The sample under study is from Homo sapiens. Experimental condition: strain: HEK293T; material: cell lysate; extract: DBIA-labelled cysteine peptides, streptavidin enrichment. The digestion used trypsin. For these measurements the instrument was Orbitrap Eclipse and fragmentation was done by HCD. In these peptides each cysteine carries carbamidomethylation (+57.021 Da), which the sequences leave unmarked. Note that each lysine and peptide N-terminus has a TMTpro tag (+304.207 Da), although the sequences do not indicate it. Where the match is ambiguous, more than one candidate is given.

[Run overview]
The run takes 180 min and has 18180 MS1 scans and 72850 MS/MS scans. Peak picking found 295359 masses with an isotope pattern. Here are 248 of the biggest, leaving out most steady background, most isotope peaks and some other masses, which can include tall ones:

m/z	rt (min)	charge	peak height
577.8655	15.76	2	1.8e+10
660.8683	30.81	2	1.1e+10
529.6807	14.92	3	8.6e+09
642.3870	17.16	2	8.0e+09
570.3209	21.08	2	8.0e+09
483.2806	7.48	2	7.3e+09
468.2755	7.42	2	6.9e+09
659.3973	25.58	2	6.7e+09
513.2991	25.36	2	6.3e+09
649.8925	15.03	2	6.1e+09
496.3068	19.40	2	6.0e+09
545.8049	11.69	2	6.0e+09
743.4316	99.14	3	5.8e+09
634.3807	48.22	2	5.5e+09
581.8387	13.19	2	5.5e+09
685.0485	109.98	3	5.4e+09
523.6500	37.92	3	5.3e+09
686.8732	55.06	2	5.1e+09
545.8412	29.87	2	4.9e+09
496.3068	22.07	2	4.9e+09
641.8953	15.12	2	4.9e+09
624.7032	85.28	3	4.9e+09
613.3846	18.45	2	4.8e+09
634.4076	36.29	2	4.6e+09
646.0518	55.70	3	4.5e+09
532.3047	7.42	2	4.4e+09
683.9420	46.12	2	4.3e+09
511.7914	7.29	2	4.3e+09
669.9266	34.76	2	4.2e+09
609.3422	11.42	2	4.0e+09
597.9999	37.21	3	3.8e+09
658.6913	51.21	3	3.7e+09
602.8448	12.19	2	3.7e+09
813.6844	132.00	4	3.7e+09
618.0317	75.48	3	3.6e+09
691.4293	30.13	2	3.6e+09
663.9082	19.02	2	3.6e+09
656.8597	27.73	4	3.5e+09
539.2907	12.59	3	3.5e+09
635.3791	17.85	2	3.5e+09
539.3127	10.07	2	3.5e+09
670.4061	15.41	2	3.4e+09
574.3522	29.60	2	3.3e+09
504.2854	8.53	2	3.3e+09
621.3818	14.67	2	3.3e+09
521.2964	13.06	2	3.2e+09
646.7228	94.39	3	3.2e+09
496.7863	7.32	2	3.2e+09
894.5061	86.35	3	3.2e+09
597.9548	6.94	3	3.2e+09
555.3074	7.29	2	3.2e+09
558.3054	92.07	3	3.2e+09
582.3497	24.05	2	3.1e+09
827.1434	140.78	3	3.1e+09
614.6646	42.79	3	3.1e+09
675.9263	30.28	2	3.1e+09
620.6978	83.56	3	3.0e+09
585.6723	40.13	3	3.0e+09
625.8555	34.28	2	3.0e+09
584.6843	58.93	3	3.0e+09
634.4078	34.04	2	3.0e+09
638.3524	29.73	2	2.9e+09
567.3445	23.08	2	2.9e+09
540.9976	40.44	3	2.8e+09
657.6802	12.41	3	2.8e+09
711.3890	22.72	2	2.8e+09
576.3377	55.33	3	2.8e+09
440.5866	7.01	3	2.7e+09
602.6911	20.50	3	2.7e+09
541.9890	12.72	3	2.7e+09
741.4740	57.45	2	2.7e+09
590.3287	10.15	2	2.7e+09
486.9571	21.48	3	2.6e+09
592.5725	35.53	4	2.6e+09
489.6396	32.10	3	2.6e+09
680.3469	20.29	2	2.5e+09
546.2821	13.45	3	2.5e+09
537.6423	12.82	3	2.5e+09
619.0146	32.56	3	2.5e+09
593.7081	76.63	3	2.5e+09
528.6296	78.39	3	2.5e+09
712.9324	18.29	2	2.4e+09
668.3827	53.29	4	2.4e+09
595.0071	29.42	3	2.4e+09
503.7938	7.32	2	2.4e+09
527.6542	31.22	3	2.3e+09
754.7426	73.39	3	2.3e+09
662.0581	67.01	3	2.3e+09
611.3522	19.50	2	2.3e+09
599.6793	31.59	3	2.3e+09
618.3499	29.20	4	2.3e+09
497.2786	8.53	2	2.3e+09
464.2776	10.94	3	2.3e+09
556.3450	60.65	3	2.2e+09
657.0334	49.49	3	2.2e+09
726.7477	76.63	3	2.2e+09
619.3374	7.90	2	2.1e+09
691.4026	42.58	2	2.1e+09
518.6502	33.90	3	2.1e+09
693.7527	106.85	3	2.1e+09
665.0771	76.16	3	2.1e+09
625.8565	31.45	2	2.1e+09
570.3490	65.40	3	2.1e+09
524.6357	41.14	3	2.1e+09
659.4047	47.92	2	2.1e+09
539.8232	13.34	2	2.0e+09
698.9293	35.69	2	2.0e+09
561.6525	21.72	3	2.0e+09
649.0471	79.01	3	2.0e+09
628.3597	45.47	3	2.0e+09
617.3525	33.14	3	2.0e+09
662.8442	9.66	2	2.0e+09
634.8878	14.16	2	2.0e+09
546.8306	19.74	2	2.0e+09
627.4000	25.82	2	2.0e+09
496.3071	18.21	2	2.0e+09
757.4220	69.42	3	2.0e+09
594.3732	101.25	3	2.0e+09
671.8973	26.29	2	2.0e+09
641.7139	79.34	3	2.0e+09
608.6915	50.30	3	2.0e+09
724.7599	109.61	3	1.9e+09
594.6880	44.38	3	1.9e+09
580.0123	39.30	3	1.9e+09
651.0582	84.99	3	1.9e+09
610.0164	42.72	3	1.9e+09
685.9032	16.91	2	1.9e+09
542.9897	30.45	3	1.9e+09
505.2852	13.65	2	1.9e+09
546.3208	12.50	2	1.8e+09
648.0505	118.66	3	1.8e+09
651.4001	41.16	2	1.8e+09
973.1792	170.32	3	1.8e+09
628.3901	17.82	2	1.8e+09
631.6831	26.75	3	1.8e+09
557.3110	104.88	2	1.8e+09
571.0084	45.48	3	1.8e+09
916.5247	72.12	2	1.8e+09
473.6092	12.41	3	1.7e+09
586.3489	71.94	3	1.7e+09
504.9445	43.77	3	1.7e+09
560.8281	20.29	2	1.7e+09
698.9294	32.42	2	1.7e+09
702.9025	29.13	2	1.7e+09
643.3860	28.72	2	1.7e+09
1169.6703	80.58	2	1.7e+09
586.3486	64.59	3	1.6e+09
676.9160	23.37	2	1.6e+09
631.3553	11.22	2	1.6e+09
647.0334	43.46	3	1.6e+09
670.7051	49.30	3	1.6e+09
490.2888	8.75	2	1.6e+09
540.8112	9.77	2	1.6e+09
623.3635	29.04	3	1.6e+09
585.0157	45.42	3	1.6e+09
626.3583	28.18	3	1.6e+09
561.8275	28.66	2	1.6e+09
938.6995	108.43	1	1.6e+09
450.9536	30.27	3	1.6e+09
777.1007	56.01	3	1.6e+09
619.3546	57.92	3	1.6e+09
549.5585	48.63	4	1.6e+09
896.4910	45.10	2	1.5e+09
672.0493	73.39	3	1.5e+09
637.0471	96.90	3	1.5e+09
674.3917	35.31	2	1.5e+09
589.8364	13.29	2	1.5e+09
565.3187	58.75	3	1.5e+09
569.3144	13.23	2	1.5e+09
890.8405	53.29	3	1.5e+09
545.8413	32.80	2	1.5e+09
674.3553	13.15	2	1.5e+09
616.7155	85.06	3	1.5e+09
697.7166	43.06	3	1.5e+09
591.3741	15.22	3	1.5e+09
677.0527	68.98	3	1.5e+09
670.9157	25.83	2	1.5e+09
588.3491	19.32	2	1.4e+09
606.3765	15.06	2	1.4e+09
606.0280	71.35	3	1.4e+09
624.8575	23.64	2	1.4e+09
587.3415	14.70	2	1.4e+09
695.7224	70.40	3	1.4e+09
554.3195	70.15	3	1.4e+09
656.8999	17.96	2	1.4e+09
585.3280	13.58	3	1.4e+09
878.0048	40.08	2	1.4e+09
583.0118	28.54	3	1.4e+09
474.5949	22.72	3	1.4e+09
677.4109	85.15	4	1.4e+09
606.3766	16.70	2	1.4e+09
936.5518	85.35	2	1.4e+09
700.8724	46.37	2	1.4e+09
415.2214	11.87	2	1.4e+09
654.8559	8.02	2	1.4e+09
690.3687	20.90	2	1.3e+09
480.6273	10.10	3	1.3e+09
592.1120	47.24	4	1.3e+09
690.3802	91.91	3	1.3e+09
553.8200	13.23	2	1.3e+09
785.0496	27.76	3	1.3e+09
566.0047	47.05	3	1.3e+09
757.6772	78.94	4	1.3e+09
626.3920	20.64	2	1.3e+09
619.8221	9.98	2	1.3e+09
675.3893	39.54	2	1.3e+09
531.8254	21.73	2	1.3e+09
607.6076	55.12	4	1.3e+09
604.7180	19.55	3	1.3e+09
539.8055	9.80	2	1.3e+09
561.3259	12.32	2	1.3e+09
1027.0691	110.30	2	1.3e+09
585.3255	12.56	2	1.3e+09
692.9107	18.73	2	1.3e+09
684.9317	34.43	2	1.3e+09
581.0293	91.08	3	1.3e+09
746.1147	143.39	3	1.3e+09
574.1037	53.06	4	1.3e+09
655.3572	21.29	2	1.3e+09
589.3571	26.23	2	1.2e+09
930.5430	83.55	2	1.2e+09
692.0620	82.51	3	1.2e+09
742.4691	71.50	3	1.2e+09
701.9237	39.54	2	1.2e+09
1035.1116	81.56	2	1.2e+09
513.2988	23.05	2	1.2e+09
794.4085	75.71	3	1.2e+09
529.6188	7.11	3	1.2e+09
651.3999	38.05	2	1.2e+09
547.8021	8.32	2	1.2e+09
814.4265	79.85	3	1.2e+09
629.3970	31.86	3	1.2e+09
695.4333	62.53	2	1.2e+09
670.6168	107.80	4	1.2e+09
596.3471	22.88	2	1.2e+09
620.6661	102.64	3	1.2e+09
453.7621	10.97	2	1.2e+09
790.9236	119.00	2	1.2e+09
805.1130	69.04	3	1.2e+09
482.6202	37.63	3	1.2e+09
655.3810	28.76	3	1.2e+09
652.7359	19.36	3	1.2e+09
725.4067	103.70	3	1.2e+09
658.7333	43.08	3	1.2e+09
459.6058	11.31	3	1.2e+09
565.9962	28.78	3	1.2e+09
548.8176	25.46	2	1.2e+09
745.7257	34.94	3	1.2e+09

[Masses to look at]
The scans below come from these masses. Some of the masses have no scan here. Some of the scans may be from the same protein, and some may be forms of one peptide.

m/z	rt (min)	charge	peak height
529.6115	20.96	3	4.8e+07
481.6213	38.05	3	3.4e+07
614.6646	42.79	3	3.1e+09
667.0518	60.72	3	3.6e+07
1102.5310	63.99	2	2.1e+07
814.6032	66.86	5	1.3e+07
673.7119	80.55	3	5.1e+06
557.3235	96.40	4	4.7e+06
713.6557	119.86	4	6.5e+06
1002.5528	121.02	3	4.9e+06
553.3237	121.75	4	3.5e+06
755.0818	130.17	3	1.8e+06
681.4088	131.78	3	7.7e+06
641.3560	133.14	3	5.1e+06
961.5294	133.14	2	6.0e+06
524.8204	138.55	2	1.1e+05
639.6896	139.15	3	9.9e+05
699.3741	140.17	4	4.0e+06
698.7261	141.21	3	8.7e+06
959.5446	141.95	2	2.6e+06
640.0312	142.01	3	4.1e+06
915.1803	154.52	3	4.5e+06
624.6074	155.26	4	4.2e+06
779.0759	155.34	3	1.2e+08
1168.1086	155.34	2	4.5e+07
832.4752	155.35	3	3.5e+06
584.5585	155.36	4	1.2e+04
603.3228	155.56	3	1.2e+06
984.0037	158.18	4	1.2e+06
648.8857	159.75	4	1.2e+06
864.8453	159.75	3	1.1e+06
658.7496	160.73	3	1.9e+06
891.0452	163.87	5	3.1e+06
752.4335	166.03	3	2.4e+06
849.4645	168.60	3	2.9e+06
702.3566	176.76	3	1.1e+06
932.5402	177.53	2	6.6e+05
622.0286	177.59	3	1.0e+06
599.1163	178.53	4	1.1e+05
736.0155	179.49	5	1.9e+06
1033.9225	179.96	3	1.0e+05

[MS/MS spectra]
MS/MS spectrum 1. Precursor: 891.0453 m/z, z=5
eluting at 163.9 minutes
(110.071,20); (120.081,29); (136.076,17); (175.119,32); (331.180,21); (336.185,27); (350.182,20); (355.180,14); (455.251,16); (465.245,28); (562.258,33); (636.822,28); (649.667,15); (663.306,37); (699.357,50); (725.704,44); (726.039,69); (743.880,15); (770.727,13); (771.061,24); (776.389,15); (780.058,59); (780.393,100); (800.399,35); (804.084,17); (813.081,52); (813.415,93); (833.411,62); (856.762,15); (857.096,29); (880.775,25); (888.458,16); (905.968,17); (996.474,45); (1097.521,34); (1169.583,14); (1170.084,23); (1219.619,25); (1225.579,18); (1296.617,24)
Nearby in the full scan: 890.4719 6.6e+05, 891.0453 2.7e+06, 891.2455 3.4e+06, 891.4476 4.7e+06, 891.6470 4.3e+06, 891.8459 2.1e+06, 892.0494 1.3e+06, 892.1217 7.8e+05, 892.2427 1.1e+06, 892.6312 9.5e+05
Candidates:
* CPHPLTFDVNNPLHLDYVMAAANLFAQTYGLTGSQDR - 0.99
From: Ubiquitin-like modifier-activating enzyme 1 (UBA1, P22314)
What each peak is: 175.119 (y1), 562.258 (y5), 663.306 (y6), 776.389 (y7), 833.411 (y8), 996.474 (y9), 1097.521 (y10), 1225.579 (y11), 1296.617 (y12), 465.245 (b1), 699.357 (b3), 350.182 (b3++), 455.251 (b5++), 636.822 (b8++), 800.399 (b11++), 649.667 (b14+++), 725.704 (b16+++), 1169.583 (b17++), 780.058 (b17+++), 813.081 (b18+++), 856.762 (b19+++), 110.071 (imm. H), 120.081 (imm. F), 136.076 (imm. Y), 726.039 (b16+++ 13C), 780.393 (b17+++ 13C), 813.415 (b18+++ 13C), 857.096 (b19+++ 13C), 1170.084 (b17++ 13C)

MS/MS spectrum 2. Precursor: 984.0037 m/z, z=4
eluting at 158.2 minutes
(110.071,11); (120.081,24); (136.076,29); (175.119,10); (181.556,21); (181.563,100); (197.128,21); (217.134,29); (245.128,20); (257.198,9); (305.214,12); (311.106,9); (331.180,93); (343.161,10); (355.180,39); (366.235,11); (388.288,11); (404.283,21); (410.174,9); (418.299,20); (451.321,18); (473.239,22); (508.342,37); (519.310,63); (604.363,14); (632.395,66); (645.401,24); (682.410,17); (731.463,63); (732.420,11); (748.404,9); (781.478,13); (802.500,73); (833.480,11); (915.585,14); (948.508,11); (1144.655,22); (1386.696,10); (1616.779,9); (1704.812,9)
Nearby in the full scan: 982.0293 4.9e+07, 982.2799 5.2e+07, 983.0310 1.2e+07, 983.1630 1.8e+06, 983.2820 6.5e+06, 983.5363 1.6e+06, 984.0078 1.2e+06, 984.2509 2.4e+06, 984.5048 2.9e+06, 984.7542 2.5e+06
Candidates:
* VDIVAINDPFIDLNYMVYM[+15.9949]FQYDSTHGK - 0.45
* VDIVAINDPFIDLNYM[+15.9949]VYMFQYDSTHGK - 0.45
Localization is not certain.
From: Glyceraldehyde-3-phosphate dehydrogenase (GAPDH, P04406)
What each peak is (top candidate): 451.321 (y1), 508.342 (y2), 645.401 (y3), 833.480 (y5), 948.508 (y6), 1386.696 (y9), 404.283 (b1), 519.310 (b2), 632.395 (b3), 731.463 (b4), 802.500 (b5), 915.585 (b6), 1144.655 (b8), 1704.812 (b26-NH3++), 217.134 (internal PF-CO), 245.128 (internal PF), 311.106 (internal YM[+15.9949]), 343.161 (internal IND), 410.174 (internal VYM[+15.9949]), 473.239 (internal DPFI), 110.071 (imm. H), 120.081 (imm. F), 136.076 (imm. Y), 305.214 (cleaved tag)

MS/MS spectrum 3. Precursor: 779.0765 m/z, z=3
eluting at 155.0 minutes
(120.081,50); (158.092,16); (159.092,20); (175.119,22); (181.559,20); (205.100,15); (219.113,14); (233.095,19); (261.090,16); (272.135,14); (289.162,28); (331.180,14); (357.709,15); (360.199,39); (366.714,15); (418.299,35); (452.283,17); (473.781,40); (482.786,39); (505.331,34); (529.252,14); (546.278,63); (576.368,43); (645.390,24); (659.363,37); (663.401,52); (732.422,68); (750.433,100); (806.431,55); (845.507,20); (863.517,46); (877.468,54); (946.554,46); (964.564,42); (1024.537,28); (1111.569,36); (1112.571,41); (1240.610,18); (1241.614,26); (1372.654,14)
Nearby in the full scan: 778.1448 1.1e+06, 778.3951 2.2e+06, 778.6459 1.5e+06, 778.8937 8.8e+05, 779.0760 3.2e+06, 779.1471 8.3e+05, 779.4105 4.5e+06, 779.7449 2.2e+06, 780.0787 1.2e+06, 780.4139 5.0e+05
Candidates:
* LSASSLTMESFAFLWAGGR - 0.99
From: Heterogeneous nuclear ribonucleoprotein U (HNRNPU, Q00839)
What each peak is: 175.119 (y1), 289.162 (y3), 360.199 (y4), 546.278 (y5), 659.363 (y6), 806.431 (y7), 877.468 (y8), 1024.537 (y9), 1111.569 (y10), 1240.610 (y11), 418.299 (b1), 505.331 (b2), 576.368 (b3), 663.401 (b4), 750.433 (b5), 863.517 (b6), 964.564 (b7), 158.092 (y1-NH3), 272.135 (y3-NH3), 529.252 (y5-NH3), 645.390 (b4-H2O), 732.422 (b5-H2O), 845.507 (b6-H2O), 946.554 (b7-H2O), 205.100 (internal TM-CO), 219.113 (internal FA), 233.095 (internal TM), 261.090 (internal ME), 120.081 (imm. F), 159.092 (imm. W), 1112.571 (y10 13C), 1241.614 (y11 13C)

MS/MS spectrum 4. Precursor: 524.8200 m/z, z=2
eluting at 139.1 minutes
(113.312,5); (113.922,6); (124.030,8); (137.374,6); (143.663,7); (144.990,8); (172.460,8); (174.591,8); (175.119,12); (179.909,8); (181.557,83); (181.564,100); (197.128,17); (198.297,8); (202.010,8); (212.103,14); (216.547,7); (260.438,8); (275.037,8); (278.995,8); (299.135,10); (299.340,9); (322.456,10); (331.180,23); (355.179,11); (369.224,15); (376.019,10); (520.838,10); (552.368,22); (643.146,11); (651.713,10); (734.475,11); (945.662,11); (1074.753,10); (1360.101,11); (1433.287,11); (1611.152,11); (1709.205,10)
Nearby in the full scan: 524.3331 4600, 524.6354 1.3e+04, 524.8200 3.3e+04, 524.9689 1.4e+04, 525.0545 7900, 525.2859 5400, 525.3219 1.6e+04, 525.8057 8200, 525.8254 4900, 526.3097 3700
Candidates: no peptide assigned

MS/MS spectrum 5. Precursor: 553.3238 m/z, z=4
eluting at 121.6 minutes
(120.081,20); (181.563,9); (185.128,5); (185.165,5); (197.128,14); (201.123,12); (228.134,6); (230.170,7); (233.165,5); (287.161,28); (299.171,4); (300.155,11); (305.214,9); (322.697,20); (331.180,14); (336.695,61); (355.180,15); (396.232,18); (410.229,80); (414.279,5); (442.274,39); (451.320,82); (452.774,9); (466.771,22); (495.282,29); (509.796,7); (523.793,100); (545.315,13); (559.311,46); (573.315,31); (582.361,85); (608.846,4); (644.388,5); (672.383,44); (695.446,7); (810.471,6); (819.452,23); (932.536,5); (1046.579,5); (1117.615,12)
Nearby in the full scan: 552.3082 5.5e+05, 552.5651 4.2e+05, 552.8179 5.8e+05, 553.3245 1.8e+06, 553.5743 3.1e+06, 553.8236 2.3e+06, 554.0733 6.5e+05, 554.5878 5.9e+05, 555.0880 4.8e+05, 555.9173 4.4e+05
Candidates:
* HMVFLGGAVLADIMK - 0.99
From: Actin-related protein 2 (ACTR2, P61160)
What each peak is: 451.320 (y1), 582.361 (y2), 695.446 (y3), 810.471 (y4), 442.274 (b1), 573.315 (b2), 287.161 (b2++), 672.383 (b3), 336.695 (b3++), 819.452 (b4), 410.229 (b4++), 932.536 (b5), 466.771 (b5++), 495.282 (b6++), 1046.579 (b7), 523.793 (b7++), 1117.615 (b8), 559.311 (b8++), 608.846 (b9++), 414.279 (a1), 545.315 (a2), 644.388 (a3), 185.128 (internal LA), 228.134 (internal LGG), 299.171 (internal LGGA), 300.155 (internal LAD), 120.081 (imm. F), 305.214 (cleaved tag)

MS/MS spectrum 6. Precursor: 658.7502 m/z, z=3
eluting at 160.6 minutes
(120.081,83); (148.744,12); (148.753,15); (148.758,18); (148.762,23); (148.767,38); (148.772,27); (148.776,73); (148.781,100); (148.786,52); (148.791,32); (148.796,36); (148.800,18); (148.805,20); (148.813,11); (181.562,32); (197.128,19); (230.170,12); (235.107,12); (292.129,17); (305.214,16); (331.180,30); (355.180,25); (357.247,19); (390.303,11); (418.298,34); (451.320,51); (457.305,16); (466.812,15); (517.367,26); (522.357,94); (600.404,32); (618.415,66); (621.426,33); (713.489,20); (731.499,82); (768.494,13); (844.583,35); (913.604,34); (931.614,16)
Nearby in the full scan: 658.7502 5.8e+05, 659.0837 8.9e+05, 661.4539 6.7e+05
Candidates:
* IVTLISFGAFVAK - 0.99
From: Induced myeloid leukemia cell differentiation protein Mcl-1 (MCL1, Q07820)
What each peak is: 451.320 (y1), 522.357 (y2), 621.426 (y3), 768.494 (y4), 418.298 (b1), 517.367 (b2), 618.415 (b3), 731.499 (b4), 844.583 (b5), 931.614 (b6), 600.404 (b3-H2O), 713.489 (b4-H2O), 913.604 (b6-H2O), 390.303 (a1), 235.107 (internal SF), 292.129 (internal SFG), 120.081 (imm. F), 305.214 (cleaved tag)

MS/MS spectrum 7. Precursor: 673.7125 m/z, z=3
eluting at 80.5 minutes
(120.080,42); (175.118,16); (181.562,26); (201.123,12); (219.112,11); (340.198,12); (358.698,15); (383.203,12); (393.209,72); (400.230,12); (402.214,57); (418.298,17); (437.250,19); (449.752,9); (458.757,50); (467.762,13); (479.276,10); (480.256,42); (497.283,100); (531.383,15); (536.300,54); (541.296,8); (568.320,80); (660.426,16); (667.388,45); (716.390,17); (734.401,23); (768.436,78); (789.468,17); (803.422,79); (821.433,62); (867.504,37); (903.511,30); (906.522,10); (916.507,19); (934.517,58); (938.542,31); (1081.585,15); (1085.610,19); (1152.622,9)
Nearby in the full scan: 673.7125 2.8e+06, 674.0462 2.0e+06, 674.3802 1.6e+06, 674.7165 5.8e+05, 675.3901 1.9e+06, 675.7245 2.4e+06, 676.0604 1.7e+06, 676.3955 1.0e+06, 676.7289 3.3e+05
Candidates:
* SSGPTSLFAVTVAPPGAR - 0.99
From: Heterogeneous nuclear ribonucleoprotein U (HNRNPU, Q00839)
What each peak is: 175.118 (y1), 400.230 (y4), 497.283 (y5), 568.320 (y6), 667.388 (y7), 768.436 (y8), 867.504 (y9), 938.542 (y10), 1085.610 (y11), 479.276 (b2), 536.300 (b3), 734.401 (b5), 821.433 (b6), 934.517 (b7), 1081.585 (b8), 1152.622 (b9), 383.203 (y4-NH3), 480.256 (y5-NH3), 716.390 (b5-H2O), 803.422 (b6-H2O), 916.507 (b7-H2O), 906.522 (a7), 201.123 (internal SL), 219.112 (internal FA), 120.080 (imm. F)

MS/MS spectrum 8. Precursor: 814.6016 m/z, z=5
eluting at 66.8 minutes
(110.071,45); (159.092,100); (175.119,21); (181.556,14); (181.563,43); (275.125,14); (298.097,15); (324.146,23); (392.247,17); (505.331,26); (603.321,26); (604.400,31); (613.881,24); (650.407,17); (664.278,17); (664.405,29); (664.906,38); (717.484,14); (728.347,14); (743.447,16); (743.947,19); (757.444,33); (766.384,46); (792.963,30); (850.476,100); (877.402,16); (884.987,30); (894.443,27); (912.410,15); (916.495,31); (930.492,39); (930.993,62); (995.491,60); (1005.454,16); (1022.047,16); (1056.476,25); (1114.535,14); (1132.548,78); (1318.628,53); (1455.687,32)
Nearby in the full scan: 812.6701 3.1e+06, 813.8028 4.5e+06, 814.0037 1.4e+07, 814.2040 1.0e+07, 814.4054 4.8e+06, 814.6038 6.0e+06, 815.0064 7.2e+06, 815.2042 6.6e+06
Candidates:
* SLVLQRPQTWADCVTWACHHWHTQYSNNIR - 0.99
From: Ubiquitin-like modifier-activating enzyme 1 (UBA1, P22314)
What each peak is: 175.119 (y1), 603.321 (y5), 766.384 (y6), 894.443 (y7), 995.491 (y8), 1132.548 (y9), 1318.628 (y10), 1455.687 (y11), 728.347 (y11++), 912.410 (y14++), 1005.454 (y15++), 392.247 (b1), 505.331 (b2), 604.400 (b3), 717.484 (b4), 613.881 (b8++), 664.405 (b9++), 757.444 (b10++), 792.963 (b11++), 850.476 (b12++), 930.492 (b13++), 1114.535 (y9-H2O), 275.125 (internal HH), 298.097 (internal CH), 324.146 (internal HW), 110.071 (imm. H), 159.092 (imm. W), 664.906 (b9++ 13C), 930.993 (b13++ 13C)

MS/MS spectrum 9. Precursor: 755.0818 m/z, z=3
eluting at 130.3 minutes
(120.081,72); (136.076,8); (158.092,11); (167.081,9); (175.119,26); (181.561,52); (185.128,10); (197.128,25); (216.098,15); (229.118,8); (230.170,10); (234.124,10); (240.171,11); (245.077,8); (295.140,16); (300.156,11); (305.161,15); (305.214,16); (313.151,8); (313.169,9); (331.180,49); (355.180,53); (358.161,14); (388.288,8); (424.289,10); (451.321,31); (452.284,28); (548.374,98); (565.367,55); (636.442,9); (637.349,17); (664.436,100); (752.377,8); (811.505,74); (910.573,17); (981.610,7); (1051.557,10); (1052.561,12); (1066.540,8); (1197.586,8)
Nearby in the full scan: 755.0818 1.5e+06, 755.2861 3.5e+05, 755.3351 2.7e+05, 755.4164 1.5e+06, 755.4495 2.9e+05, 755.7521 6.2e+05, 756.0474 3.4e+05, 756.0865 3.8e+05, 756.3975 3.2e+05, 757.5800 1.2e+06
Candidates:
* FLVFVANFDENDPK - 0.99
From: Rab GDP dissociation inhibitor alpha (GDI1, P31150)
What each peak is: 451.321 (y1), 548.374 (y2), 452.284 (b1), 565.367 (b2), 664.436 (b3), 811.505 (b4), 910.573 (b5), 981.610 (b6), 424.289 (a1), 636.442 (a3), 245.077 (internal DE), 120.081 (imm. F), 305.214 (cleaved tag)

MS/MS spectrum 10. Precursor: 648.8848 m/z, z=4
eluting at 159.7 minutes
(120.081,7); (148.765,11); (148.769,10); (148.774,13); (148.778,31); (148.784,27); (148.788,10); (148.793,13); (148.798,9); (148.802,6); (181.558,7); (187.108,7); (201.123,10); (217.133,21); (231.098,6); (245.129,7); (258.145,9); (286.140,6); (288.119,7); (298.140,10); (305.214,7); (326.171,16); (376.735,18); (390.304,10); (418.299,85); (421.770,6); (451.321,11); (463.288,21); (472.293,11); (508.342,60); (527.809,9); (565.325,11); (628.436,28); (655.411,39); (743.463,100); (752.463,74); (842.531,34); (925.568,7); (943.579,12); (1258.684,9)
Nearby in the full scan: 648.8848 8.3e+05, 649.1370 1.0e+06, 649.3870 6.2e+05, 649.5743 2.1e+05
Candidates:
* LPIDVTEGEVISLGLPFGK - 0.99
From: Polypyrimidine tract-binding protein 1 (PTBP1, P26599)
What each peak is: 451.321 (y1), 508.342 (y2), 655.411 (y3), 752.463 (y4), 376.735 (y4++), 418.299 (b1), 628.436 (b3), 743.463 (b4), 842.531 (b5), 943.579 (b6), 1258.684 (b9), 925.568 (b6-H2O), 390.304 (a1), 201.123 (internal VT), 217.133 (internal PF-CO), 231.098 (internal TE), 245.129 (internal PF), 258.145 (internal SLG), 286.140 (internal GEV), 288.119 (internal TEG), 326.171 (internal PID), 120.081 (imm. F), 305.214 (cleaved tag)

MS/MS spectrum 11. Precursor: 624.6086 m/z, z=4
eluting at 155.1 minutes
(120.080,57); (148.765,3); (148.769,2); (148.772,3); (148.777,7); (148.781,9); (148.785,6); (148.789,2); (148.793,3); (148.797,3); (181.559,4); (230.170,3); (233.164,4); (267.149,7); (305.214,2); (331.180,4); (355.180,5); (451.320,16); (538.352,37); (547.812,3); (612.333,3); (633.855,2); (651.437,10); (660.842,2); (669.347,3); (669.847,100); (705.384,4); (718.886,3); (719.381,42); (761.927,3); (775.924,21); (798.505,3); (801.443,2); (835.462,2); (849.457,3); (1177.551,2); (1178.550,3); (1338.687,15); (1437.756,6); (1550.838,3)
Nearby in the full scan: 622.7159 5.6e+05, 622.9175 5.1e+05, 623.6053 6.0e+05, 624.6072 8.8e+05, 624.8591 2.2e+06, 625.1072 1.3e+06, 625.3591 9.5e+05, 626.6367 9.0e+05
Candidates:
* DRLEIYEDVLFFLSK - 0.99
From: Pre-mRNA-processing factor 40 homolog A (PRPF40A, O75400)
What each peak is: 451.320 (y1), 538.352 (y2), 651.437 (y3), 798.505 (y4), 547.812 (b6++), 612.333 (b7++), 1338.687 (b8), 669.847 (b8++), 1437.756 (b9), 719.381 (b9++), 1550.838 (b10), 775.924 (b10++), 849.457 (b11++), 801.443 (b4-NH3), 660.842 (b8-H2O++), 120.080 (imm. F), 305.214 (cleaved tag)

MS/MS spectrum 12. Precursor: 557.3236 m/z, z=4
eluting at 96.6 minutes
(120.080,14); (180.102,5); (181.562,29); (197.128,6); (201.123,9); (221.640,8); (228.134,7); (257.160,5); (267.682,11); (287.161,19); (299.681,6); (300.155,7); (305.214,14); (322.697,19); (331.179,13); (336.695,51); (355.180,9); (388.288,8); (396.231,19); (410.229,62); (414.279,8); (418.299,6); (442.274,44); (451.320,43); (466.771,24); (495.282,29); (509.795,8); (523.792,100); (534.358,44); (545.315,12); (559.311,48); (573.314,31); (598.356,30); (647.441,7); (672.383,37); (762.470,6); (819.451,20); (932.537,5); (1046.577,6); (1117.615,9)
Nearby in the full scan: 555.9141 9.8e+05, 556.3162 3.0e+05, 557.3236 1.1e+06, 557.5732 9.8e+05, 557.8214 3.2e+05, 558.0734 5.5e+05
Against scan 5, this peptide measures about 16.00 Da heavier. The peaks in common include that scan's b5, b5++, b6++, b7, b7++, b8, b8++ and y1. Shifted by that mass: that scan's y2 to 598.356.
Candidates:
* HMVFLGGAVLADIM[+15.9949]K - 0.99
From: Actin-related protein 2 (ACTR2, P61160)
What each peak is: 451.320 (y1), 598.356 (y2), 299.681 (y2++), 442.274 (b1), 221.640 (b1++), 573.314 (b2), 287.161 (b2++), 672.383 (b3), 336.695 (b3++), 819.451 (b4), 410.229 (b4++), 932.537 (b5), 466.771 (b5++), 495.282 (b6++), 1046.577 (b7), 523.792 (b7++), 1117.615 (b8), 559.311 (b8++), 534.358 (y2-CH4SO), 267.682 (y2-CH4SO++), 647.441 (y3-CH4SO), 762.470 (y4-CH4SO), 414.279 (a1), 545.315 (a2), 228.134 (internal LGG), 300.155 (internal LAD), 120.080 (imm. F), 305.214 (cleaved tag)

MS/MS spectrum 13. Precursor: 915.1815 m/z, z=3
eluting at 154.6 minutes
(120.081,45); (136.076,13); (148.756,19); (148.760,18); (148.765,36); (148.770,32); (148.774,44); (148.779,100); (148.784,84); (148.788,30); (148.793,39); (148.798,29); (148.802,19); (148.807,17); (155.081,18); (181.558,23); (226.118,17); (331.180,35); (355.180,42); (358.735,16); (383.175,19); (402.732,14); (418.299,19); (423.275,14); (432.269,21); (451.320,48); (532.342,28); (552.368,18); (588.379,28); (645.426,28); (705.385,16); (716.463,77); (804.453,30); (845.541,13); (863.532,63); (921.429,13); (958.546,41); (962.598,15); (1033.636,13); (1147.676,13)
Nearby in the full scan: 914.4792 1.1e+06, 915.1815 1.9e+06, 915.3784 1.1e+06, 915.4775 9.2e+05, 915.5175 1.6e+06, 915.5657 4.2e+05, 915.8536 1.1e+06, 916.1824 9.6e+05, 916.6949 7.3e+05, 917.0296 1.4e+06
Candidates:
* LNLAFVANLFNTYPCLHK - 0.99
From: Plastin-1 (PLS1, Q14651)
What each peak is: 451.320 (y1), 588.379 (y2), 958.546 (y5), 418.299 (b1), 532.342 (b2), 645.426 (b3), 716.463 (b4), 863.532 (b5), 962.598 (b6), 1033.636 (b7), 1147.676 (b8), 120.081 (imm. F), 136.076 (imm. Y)

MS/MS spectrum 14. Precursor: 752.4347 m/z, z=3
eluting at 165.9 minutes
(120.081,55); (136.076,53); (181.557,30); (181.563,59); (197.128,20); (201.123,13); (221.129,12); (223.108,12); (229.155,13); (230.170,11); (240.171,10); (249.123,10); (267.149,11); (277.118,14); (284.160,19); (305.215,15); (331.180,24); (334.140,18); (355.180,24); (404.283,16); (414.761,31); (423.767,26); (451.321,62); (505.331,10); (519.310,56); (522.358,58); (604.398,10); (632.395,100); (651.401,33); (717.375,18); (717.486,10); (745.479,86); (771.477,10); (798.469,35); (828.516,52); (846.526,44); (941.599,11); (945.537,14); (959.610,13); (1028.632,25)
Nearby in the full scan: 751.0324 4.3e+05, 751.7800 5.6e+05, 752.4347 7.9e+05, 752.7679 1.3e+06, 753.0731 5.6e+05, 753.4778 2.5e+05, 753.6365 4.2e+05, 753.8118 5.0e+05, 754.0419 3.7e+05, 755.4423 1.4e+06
Candidates:
* VDLITLSYTFFEAK - 0.99
From: Cytochrome c oxidase assembly protein COX11, mitochondrial (COX11, Q9Y6N1)
What each peak is: 451.321 (y1), 522.358 (y2), 651.401 (y3), 798.469 (y4), 945.537 (y5), 404.283 (b1), 519.310 (b2), 632.395 (b3), 745.479 (b4), 846.526 (b5), 959.610 (b6), 505.331 (y2-NH3), 828.516 (b5-H2O), 941.599 (b6-H2O), 1028.632 (b7-H2O), 604.398 (a3), 717.486 (a4), 201.123 (internal LS), 221.129 (internal TF-CO), 249.123 (internal TF), 277.118 (internal FE), 120.081 (imm. F), 136.076 (imm. Y), 305.215 (cleaved tag)

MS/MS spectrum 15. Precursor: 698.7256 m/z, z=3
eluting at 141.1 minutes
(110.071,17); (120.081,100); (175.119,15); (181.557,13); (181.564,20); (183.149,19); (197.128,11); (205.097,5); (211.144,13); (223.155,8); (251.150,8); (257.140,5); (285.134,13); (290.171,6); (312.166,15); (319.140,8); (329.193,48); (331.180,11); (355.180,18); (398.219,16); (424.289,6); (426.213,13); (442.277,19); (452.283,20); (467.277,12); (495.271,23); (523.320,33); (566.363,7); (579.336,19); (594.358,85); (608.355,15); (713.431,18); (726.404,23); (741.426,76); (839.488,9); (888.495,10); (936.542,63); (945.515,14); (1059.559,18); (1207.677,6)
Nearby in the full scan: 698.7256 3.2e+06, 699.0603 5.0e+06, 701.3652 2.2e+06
Candidates:
* FAAFFGNVPIFHIPGR - 0.99
From: Pre-mRNA-splicing factor ATP-dependent RNA helicase PRP16 (DHX38, Q92620)
What each peak is: 175.119 (y1), 329.193 (y3), 442.277 (y4), 579.336 (y5), 290.171 (y5++), 726.404 (y6), 839.488 (y7), 936.542 (y8), 452.283 (b1), 523.320 (b2), 594.358 (b3), 741.426 (b4), 888.495 (b5), 945.515 (b6), 1059.559 (b7), 312.166 (y3-NH3), 424.289 (a1), 566.363 (a3), 713.431 (a4), 183.149 (internal PI-CO), 197.128 (internal VP), 205.097 (internal FG), 211.144 (internal PI), 223.155 (internal HI-CO), 251.150 (internal HI), 257.140 (internal FH-CO), 285.134 (internal FH), 319.140 (internal FGN), 398.219 (internal IFH), 495.271 (internal PIFH), 608.355 (internal PIFHI), 110.071 (imm. H), 120.081 (imm. F)

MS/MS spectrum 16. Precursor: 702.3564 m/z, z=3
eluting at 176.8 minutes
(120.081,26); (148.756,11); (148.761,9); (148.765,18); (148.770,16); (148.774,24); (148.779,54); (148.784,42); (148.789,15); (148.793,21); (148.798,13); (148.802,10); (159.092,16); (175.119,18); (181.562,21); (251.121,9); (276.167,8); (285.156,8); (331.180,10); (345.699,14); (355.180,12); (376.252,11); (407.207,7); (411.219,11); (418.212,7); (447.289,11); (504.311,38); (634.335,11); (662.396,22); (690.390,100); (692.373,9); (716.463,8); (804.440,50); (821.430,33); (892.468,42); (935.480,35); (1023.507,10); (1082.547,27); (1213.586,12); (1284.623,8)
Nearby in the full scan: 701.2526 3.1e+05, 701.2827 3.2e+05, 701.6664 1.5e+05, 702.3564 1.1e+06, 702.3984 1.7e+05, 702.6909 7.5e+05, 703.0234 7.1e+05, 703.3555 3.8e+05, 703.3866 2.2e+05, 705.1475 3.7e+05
Candidates:
* AAGWMAMFMGLNLMTR - 0.99
From: Transmembrane protein 43 (TMEM43, Q9BTV4)
What each peak is: 175.119 (y1), 276.167 (y2), 407.207 (y3), 634.335 (y5), 804.440 (y7), 935.480 (y8), 1082.547 (y9), 1213.586 (y10), 1284.623 (y11), 376.252 (b1), 447.289 (b2), 504.311 (b3), 690.390 (b4), 821.430 (b5), 892.468 (b6), 1023.507 (b7), 662.396 (a4), 285.156 (internal GLN), 120.081 (imm. F), 159.092 (imm. W)

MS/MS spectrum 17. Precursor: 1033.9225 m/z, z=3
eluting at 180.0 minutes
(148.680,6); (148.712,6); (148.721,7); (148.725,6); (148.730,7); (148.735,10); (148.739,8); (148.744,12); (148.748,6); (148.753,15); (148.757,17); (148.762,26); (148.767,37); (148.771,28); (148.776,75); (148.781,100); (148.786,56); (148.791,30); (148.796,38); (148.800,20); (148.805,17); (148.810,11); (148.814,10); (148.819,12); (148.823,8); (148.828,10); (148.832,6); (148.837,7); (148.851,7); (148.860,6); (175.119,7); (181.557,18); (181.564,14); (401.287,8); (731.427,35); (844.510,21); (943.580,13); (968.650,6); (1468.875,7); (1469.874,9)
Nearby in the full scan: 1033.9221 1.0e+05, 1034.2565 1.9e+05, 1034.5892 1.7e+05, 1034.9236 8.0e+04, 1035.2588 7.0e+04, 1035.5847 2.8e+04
Candidates:
* ESPLIVNTMGWVSDQGLLLLIDLIR - 0.90
From: Polynucleotide 5'-hydroxyl-kinase NOL9 (NOL9, Q5SY16)
What each peak is: 175.119 (y1), 401.287 (y3), 968.650 (y8), 1468.875 (y13), 731.427 (b4), 844.510 (b5), 943.580 (b6), 1469.874 (y13 13C)

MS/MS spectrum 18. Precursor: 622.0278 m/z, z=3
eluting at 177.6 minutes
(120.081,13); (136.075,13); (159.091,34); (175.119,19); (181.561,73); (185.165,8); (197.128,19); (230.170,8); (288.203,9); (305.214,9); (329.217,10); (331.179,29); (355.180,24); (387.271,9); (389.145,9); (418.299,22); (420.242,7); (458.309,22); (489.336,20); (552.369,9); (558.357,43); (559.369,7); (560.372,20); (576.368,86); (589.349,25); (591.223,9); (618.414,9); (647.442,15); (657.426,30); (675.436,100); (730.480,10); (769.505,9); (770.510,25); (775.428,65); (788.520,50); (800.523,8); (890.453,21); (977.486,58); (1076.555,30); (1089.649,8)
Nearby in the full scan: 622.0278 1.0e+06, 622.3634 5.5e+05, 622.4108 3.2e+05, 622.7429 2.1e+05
Candidates:
* LASVLVSDWMAVIR - 0.99
From: Serine/threonine-protein phosphatase 1 regulatory subunit 10 (PPP1R10, Q96QC0)
What each peak is: 175.119 (y1), 288.203 (y2), 387.271 (y3), 458.309 (y4), 589.349 (y5), 775.428 (y6), 890.453 (y7), 977.486 (y8), 1076.555 (y9), 418.299 (b1), 489.336 (b2), 576.368 (b3), 675.436 (b4), 788.520 (b5), 1089.649 (b8), 558.357 (b3-H2O), 657.426 (b4-H2O), 770.510 (b5-H2O), 647.442 (a4), 389.145 (internal SDW), 159.091 (imm. W), 305.214 (cleaved tag)

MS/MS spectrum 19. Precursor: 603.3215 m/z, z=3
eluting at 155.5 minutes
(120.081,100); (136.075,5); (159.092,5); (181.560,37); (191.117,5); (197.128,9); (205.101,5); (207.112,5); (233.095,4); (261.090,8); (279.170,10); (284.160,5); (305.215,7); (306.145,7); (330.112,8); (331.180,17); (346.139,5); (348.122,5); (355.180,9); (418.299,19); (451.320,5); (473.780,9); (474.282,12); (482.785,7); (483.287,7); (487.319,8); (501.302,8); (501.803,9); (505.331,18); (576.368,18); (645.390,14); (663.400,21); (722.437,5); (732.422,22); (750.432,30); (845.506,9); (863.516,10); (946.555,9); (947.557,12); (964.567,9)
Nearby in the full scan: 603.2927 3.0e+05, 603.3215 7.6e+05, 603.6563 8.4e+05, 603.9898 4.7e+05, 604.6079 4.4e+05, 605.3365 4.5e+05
Against scan 3, the neutral mass is about 527.27 Da lighter. Recurring here: scan 3's b1, b2, b3, b4, b5, b6 and b7. Moved by the same mass: that scan's y7 to 279.170 (y2 here).
Candidates:
* LSASSLTMESFAFL - 0.99
From: Heterogeneous nuclear ribonucleoprotein U (HNRNPU, Q00839)
What each peak is: 279.170 (y2), 418.299 (b1), 505.331 (b2), 576.368 (b3), 663.400 (b4), 750.432 (b5), 863.516 (b6), 964.567 (b7), 487.319 (b2-H2O), 645.390 (b4-H2O), 732.422 (b5-H2O), 845.506 (b6-H2O), 946.555 (b7-H2O), 722.437 (a5), 205.101 (internal TM-CO), 233.095 (internal TM), 261.090 (internal ME), 306.145 (internal SFA), 330.112 (internal MES-H2O), 348.122 (internal MES), 120.081 (imm. F), 305.215 (cleaved tag)

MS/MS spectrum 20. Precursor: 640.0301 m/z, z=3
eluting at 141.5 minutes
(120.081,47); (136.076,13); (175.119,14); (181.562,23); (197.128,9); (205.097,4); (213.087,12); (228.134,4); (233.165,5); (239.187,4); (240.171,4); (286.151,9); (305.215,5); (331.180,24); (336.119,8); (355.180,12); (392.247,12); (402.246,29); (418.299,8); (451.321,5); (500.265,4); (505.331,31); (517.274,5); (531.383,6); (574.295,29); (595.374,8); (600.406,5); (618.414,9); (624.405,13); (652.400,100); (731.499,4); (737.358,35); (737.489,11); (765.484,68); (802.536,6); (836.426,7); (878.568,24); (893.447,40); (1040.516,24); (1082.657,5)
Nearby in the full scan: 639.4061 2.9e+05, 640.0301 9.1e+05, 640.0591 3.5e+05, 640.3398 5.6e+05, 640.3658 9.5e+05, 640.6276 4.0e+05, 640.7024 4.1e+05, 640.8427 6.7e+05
Candidates:
* SLFILFGVYGDVQR - 0.99
From: Polypyrimidine tract-binding protein 1 (PTBP1, P26599)
What each peak is: 175.119 (y1), 402.246 (y3), 517.274 (y4), 574.295 (y5), 737.358 (y6), 836.426 (y7), 893.447 (y8), 1040.516 (y9), 392.247 (b1), 505.331 (b2), 652.400 (b3), 765.484 (b4), 878.568 (b5), 1082.657 (b7), 286.151 (y2-NH3), 624.405 (a3), 737.489 (a4), 205.097 (internal FG), 228.134 (internal VQ), 336.119 (internal YGD), 120.081 (imm. F), 136.076 (imm. Y), 305.215 (cleaved tag)

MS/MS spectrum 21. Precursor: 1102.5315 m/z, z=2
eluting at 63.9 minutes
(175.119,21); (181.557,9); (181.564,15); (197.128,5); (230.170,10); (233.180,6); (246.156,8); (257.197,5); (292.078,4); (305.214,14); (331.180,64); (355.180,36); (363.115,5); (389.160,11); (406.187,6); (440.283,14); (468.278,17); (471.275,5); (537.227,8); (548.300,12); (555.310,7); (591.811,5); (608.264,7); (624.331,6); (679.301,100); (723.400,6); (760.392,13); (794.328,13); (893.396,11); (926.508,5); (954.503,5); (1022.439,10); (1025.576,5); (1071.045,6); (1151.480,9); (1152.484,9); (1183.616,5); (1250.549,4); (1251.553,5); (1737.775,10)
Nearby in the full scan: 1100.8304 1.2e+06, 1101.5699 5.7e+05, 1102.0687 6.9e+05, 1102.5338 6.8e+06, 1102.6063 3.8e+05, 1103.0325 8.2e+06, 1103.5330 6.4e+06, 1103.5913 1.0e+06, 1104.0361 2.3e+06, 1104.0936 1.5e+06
Candidates: unidentified

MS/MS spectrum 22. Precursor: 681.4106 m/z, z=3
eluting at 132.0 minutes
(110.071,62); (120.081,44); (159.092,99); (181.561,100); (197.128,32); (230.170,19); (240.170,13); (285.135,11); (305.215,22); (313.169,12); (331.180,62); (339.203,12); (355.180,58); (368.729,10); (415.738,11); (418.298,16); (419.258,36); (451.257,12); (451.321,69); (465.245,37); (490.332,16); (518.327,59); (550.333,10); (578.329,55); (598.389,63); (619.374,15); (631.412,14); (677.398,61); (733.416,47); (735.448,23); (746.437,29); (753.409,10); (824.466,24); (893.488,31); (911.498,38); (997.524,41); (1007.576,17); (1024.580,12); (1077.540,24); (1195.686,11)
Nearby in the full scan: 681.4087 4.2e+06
Candidates:
* CLVFSLIGLHFK - 0.99
From: Protein mago nashi homolog 2 (MAGOHB, Q96A72) (or a close relative)
What each peak is: 451.321 (y1), 598.389 (y2), 735.448 (y3), 465.245 (b1), 578.329 (b2), 677.398 (b3), 824.466 (b4), 911.498 (b5), 1024.580 (b6), 893.488 (b5-H2O), 550.333 (a2), 110.071 (imm. H), 120.081 (imm. F), 305.215 (cleaved tag)

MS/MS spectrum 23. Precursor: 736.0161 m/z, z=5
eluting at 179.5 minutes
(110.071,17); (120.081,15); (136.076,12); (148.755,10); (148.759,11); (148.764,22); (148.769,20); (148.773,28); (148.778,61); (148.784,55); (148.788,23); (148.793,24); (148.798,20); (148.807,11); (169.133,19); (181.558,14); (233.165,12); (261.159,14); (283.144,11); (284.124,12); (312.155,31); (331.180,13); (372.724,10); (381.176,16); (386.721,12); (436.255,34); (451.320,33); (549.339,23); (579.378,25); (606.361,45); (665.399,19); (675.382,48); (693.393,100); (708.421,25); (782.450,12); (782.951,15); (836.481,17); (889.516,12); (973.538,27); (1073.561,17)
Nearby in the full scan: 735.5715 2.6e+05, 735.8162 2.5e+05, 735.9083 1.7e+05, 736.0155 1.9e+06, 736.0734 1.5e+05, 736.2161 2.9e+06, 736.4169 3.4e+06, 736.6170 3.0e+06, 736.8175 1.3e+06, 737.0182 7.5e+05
Candidates:
* MLGSPVDSVLFYAITTLHNLLLHQEGAK - 0.90
From: Catenin beta-1 (CTNNB1, P35222)
What each peak is: 451.320 (y1), 579.378 (y3), 708.421 (y4), 836.481 (y5), 973.538 (y6), 782.450 (y11++), 436.255 (b1), 549.339 (b2), 606.361 (b3), 693.393 (b4), 889.516 (b6), 675.382 (b4-H2O), 1073.561 (b8-H2O), 665.399 (a4), 233.165 (internal LF-CO), 261.159 (internal LF), 312.155 (internal PVD), 110.071 (imm. H), 120.081 (imm. F), 136.076 (imm. Y), 782.951 (y11++ 13C)

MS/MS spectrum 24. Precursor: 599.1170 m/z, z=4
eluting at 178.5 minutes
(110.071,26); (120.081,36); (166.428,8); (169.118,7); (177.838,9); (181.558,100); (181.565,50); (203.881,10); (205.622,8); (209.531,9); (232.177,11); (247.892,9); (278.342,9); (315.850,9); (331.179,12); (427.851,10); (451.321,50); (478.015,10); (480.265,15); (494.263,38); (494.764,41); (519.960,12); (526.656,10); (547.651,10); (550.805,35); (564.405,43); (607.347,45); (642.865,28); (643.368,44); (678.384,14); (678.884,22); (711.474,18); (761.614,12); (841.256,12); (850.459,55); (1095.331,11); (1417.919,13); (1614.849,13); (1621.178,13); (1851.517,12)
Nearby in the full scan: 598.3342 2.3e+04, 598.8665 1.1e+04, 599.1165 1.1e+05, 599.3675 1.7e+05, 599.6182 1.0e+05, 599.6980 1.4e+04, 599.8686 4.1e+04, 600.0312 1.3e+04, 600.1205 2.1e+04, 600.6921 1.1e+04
Candidates:
* SSSGLNHILAALTIFLK - 0.99
From: Serine-protein kinase ATM (ATM, Q13315)
What each peak is: 451.321 (y1), 564.405 (y2), 711.474 (y3), 850.459 (b6), 494.263 (b7++), 550.805 (b8++), 607.347 (b9++), 642.865 (b10++), 678.384 (b11++), 110.071 (imm. H), 120.081 (imm. F), 494.764 (b7++ 13C), 678.884 (b11++ 13C)

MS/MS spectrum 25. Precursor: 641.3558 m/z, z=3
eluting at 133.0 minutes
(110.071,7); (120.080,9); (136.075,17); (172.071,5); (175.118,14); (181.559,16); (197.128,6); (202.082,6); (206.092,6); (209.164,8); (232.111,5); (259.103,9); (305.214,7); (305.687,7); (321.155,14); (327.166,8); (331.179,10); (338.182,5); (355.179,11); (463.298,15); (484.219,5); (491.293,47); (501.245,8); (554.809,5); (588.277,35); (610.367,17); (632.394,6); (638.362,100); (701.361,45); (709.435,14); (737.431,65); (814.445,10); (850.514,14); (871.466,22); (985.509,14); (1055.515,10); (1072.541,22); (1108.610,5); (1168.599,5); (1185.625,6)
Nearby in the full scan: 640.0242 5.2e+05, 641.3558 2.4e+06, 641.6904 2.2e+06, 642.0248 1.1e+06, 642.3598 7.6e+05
Candidates:
* WFVLSNGLLSYYR - 0.99
From: Oxysterol-binding protein 1 (OSBP, P22059)
What each peak is: 175.118 (y1), 338.182 (y2), 501.245 (y3), 588.277 (y4), 701.361 (y5), 814.445 (y6), 871.466 (y7), 985.509 (y8), 1072.541 (y9), 1185.625 (y10), 491.293 (b1), 638.362 (b2), 737.431 (b3), 850.514 (b4), 1108.610 (b7), 321.155 (y2-NH3), 484.219 (y3-NH3), 1055.515 (y9-NH3), 1168.599 (y10-NH3), 463.298 (a1), 610.367 (a2), 709.435 (a3), 172.071 (internal NG), 202.082 (internal SN), 259.103 (internal SNG), 120.080 (imm. F), 136.075 (imm. Y), 305.214 (cleaved tag)

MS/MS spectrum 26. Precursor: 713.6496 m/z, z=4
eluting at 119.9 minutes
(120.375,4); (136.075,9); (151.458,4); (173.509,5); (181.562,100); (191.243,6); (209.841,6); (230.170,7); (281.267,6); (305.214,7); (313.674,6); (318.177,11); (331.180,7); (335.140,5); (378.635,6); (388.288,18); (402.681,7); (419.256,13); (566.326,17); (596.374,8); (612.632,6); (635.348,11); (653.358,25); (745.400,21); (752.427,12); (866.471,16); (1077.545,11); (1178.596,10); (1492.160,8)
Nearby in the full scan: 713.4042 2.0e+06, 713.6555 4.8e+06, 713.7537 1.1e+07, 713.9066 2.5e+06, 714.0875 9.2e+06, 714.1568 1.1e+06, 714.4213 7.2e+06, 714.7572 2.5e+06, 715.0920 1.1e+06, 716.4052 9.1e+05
Candidates:
* NFSVNLYKVTGQFPWSSLR - 0.90
From: Sorting and assembly machinery component 50 homolog (SAMM50, Q9Y512)
What each peak is: 745.400 (y6), 1077.545 (y9), 1178.596 (y10), 419.256 (b1), 566.326 (b2), 653.358 (b3), 752.427 (b4), 866.471 (b5), 635.348 (b3-H2O), 136.075 (imm. Y), 305.214 (cleaved tag)

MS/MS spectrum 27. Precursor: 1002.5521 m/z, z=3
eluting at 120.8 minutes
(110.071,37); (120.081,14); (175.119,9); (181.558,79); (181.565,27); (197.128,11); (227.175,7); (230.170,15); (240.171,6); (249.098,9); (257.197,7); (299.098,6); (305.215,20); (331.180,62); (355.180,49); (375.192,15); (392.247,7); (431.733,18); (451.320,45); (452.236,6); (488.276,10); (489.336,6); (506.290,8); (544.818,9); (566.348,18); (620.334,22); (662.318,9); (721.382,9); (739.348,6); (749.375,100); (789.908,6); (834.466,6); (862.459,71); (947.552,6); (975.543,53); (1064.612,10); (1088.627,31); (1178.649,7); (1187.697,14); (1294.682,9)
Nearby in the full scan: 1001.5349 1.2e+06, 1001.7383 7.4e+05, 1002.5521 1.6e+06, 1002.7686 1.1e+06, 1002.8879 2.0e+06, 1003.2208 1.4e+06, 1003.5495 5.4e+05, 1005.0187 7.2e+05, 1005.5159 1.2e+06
Candidates:
* NERSALNEVHLVVMRLLSVFMSR as its M+1 isotope - 0.35
* NERSALN[+0.9840]EVHLVVMRLLSVFMSR - 0.25
* anything else - 0.40
The extra dalton could be deamidation or an isotope peak.
From: E3 ubiquitin-protein ligase UBR4 (UBR4, Q5T4S7), if the peptide is right
What each peak is (top candidate): 175.119 (y1), 620.334 (y10++), 862.459 (b5), 431.733 (b5++), 975.543 (b6), 488.276 (b6++), 834.466 (a5), 947.552 (a6), 110.071 (imm. H), 120.081 (imm. F)

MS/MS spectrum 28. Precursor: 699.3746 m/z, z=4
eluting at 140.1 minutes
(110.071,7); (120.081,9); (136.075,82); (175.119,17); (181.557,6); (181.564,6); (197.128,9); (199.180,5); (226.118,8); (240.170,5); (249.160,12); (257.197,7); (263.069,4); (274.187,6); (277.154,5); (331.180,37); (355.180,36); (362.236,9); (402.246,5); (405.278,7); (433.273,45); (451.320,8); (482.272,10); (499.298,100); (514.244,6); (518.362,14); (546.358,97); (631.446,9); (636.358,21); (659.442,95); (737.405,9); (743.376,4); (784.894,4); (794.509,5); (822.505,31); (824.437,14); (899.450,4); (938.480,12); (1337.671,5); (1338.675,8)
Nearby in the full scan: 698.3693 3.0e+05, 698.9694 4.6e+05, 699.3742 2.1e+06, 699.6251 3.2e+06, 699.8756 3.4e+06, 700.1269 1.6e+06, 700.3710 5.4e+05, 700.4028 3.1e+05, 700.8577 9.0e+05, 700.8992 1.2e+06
Candidates:
* QLLYKHFDGSYSTFGEHR as its M+1 isotope - 0.70
* anything else - 0.30
From: Alpha-2-macroglobulin (A2M, Q7SIH1, Bos taurus), a common contaminant, if the peptide is right
What each peak is: 175.119 (y1), 433.273 (b1), 546.358 (b2), 659.442 (b3), 822.505 (b4), 405.278 (a1), 518.362 (a2), 631.446 (a3), 794.509 (a4), 249.160 (internal LY-CO), 277.154 (internal LY), 110.071 (imm. H), 120.081 (imm. F), 136.075 (imm. Y)

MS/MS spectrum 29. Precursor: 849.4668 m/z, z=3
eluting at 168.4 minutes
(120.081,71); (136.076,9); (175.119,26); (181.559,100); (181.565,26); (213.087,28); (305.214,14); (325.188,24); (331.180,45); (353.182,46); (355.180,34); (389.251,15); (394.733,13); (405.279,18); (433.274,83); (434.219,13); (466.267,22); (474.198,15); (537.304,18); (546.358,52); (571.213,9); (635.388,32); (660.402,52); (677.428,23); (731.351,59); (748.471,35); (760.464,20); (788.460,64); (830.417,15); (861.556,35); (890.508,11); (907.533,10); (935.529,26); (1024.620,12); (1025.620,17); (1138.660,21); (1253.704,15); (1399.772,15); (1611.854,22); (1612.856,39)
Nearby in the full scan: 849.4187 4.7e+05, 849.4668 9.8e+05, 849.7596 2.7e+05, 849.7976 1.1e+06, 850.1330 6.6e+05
Candidates:
* QLNQFPDFNNYLIFVLTR - 0.99
From: Transportin-2 (TNPO2, O14787)
What each peak is: 175.119 (y1), 389.251 (y3), 635.388 (y5), 748.471 (y6), 861.556 (y7), 1024.620 (y8), 1138.660 (y9), 1399.772 (y11), 1611.854 (y13), 433.274 (b1), 546.358 (b2), 660.402 (b3), 788.460 (b4), 935.529 (b5), 405.279 (a1), 760.464 (a4), 907.533 (a5), 213.087 (internal PD), 474.198 (internal PDFN), 537.304 (internal YLIF), 120.081 (imm. F), 136.076 (imm. Y), 305.214 (cleaved tag), 1612.856 (y13 13C)

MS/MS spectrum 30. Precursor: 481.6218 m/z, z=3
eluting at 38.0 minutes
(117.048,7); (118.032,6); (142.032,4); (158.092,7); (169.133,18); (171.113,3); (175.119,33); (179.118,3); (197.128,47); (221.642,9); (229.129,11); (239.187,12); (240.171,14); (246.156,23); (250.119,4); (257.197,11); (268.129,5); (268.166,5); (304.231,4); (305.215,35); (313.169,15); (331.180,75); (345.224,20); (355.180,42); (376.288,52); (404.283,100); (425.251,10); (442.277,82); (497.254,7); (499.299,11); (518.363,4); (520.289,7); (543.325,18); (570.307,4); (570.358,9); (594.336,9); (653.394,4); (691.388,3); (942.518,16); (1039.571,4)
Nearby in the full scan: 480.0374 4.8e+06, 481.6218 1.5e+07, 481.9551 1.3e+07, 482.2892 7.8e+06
Candidates: none found

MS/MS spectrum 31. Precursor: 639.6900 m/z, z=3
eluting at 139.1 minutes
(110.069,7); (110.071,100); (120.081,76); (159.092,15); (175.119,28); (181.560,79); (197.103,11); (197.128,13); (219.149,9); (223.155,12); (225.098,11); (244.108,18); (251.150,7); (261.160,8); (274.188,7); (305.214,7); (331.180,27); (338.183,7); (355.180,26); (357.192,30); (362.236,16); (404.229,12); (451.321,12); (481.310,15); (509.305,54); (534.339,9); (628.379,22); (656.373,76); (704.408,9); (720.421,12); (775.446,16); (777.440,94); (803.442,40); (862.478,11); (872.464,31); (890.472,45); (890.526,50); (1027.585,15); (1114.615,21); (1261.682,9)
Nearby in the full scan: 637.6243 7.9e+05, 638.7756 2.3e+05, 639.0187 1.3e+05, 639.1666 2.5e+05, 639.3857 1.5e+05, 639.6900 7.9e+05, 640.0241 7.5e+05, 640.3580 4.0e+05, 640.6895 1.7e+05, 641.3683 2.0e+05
Candidates:
* GFFFSHIGWLFVR - 0.99
From: Stearoyl-CoA desaturase 5 (SCD5, Q86SK9)
What each peak is: 175.119 (y1), 274.188 (y2), 534.339 (y4), 720.421 (y5), 777.440 (y6), 890.526 (y7), 1027.585 (y8), 1114.615 (y9), 1261.682 (y10), 362.236 (b1), 509.305 (b2), 656.373 (b3), 803.442 (b4), 890.472 (b5), 404.229 (y3-NH3), 872.464 (b5-H2O), 481.310 (a2), 628.379 (a3), 775.446 (a4), 862.478 (a5), 197.103 (internal SH-CO), 223.155 (internal HI-CO), 225.098 (internal SH), 244.108 (internal GW), 251.150 (internal HI), 261.160 (internal LF), 338.183 (internal SHI), 357.192 (internal IGW), 110.071 (imm. H), 120.081 (imm. F), 159.092 (imm. W), 305.214 (cleaved tag)

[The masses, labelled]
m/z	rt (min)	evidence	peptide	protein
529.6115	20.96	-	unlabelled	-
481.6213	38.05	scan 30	unlabelled	-
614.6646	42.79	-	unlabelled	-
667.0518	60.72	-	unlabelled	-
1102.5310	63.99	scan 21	unlabelled	-
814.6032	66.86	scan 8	SLVLQRPQTWADCVTWACHHWHTQYSNNIR	UBA1
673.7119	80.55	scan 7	SSGPTSLFAVTVAPPGAR	HNRNPU
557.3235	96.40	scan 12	HMVFLGGAVLADIM[+15.9949]K	ACTR2
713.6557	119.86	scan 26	NFSVNLYKVTGQFPWSSLR	SAMM50
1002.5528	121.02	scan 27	NERSALNEVHLVVMRLLSVFMSR as its M+1 isotope (only a guess)	UBR4, if the peptide is right
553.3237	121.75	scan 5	HMVFLGGAVLADIMK	ACTR2
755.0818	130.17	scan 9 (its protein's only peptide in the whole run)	FLVFVANFDENDPK	GDI1 (rests on one peptide)
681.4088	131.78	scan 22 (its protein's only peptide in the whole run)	CLVFSLIGLHFK	MAGOHB (or a close relative) (rests on one peptide)
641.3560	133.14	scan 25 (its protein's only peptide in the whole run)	WFVLSNGLLSYYR	OSBP (rests on one peptide)
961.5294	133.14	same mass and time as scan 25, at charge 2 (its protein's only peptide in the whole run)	WFVLSNGLLSYYR	OSBP (rests on one peptide)
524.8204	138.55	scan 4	unlabelled	-
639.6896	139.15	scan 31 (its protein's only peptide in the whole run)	GFFFSHIGWLFVR	SCD5 (rests on one peptide)
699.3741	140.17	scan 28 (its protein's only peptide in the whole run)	QLLYKHFDGSYSTFGEHR as its M+1 isotope (uncertain)	A2M of Bos taurus, a contaminant, if the peptide is right (rests on one peptide)
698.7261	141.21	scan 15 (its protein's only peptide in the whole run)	FAAFFGNVPIFHIPGR	DHX38 (rests on one peptide)
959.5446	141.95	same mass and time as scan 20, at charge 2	SLFILFGVYGDVQR	PTBP1
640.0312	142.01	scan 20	SLFILFGVYGDVQR	PTBP1
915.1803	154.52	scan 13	LNLAFVANLFNTYPCLHK	PLS1
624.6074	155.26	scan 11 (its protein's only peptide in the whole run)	DRLEIYEDVLFFLSK	PRPF40A (rests on one peptide)
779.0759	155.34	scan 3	LSASSLTMESFAFLWAGGR	HNRNPU
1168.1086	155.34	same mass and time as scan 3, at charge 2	LSASSLTMESFAFLWAGGR	HNRNPU
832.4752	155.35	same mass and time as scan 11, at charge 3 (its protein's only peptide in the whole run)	DRLEIYEDVLFFLSK	PRPF40A (rests on one peptide)
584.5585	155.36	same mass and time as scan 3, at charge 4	LSASSLTMESFAFLWAGGR	HNRNPU
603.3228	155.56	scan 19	LSASSLTMESFAFL	HNRNPU
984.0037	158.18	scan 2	VDIVAINDPFIDLNYMVYM[+15.9949]FQYDSTHGK (site uncertain)	GAPDH
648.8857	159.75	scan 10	LPIDVTEGEVISLGLPFGK	PTBP1
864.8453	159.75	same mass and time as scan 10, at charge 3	LPIDVTEGEVISLGLPFGK	PTBP1
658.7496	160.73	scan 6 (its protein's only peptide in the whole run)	IVTLISFGAFVAK	MCL1 (rests on one peptide)
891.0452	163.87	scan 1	CPHPLTFDVNNPLHLDYVMAAANLFAQTYGLTGSQDR	UBA1
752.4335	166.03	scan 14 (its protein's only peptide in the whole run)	VDLITLSYTFFEAK	COX11 (rests on one peptide)
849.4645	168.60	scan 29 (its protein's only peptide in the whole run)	QLNQFPDFNNYLIFVLTR	TNPO2 (rests on one peptide)
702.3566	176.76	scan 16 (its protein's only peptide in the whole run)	AAGWMAMFMGLNLMTR	TMEM43 (rests on one peptide)
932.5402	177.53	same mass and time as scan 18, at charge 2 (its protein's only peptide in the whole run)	LASVLVSDWMAVIR	PPP1R10 (rests on one peptide)
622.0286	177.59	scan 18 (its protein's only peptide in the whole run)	LASVLVSDWMAVIR	PPP1R10 (rests on one peptide)
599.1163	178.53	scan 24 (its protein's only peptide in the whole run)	SSSGLNHILAALTIFLK	ATM (rests on one peptide)
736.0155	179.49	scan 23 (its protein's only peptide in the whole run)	MLGSPVDSVLFYAITTLHNLLLHQEGAK	CTNNB1 (rests on one peptide)
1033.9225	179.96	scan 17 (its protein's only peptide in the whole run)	ESPLIVNTMGWVSDQGLLLLIDLIR	NOL9 (rests on one peptide)

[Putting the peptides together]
- Scans 1 and 8: 2 peptides of Ubiquitin-like modifier-activating enzyme 1 (UBA1, P22314). These scans cover residues 694-723 and 748-784 of its 1058 residues.
- Scans 3, 7 and 19: 3 peptides of Heterogeneous nuclear ribonucleoprotein U (HNRNPU, Q00839). These scans cover residues 187-204 and 306-324 of its 825 residues.
- Scans 10 and 20: 2 peptides of Polypyrimidine tract-binding protein 1 (PTBP1, P26599). These scans cover residues 66-84 and 379-392 of its 557 residues.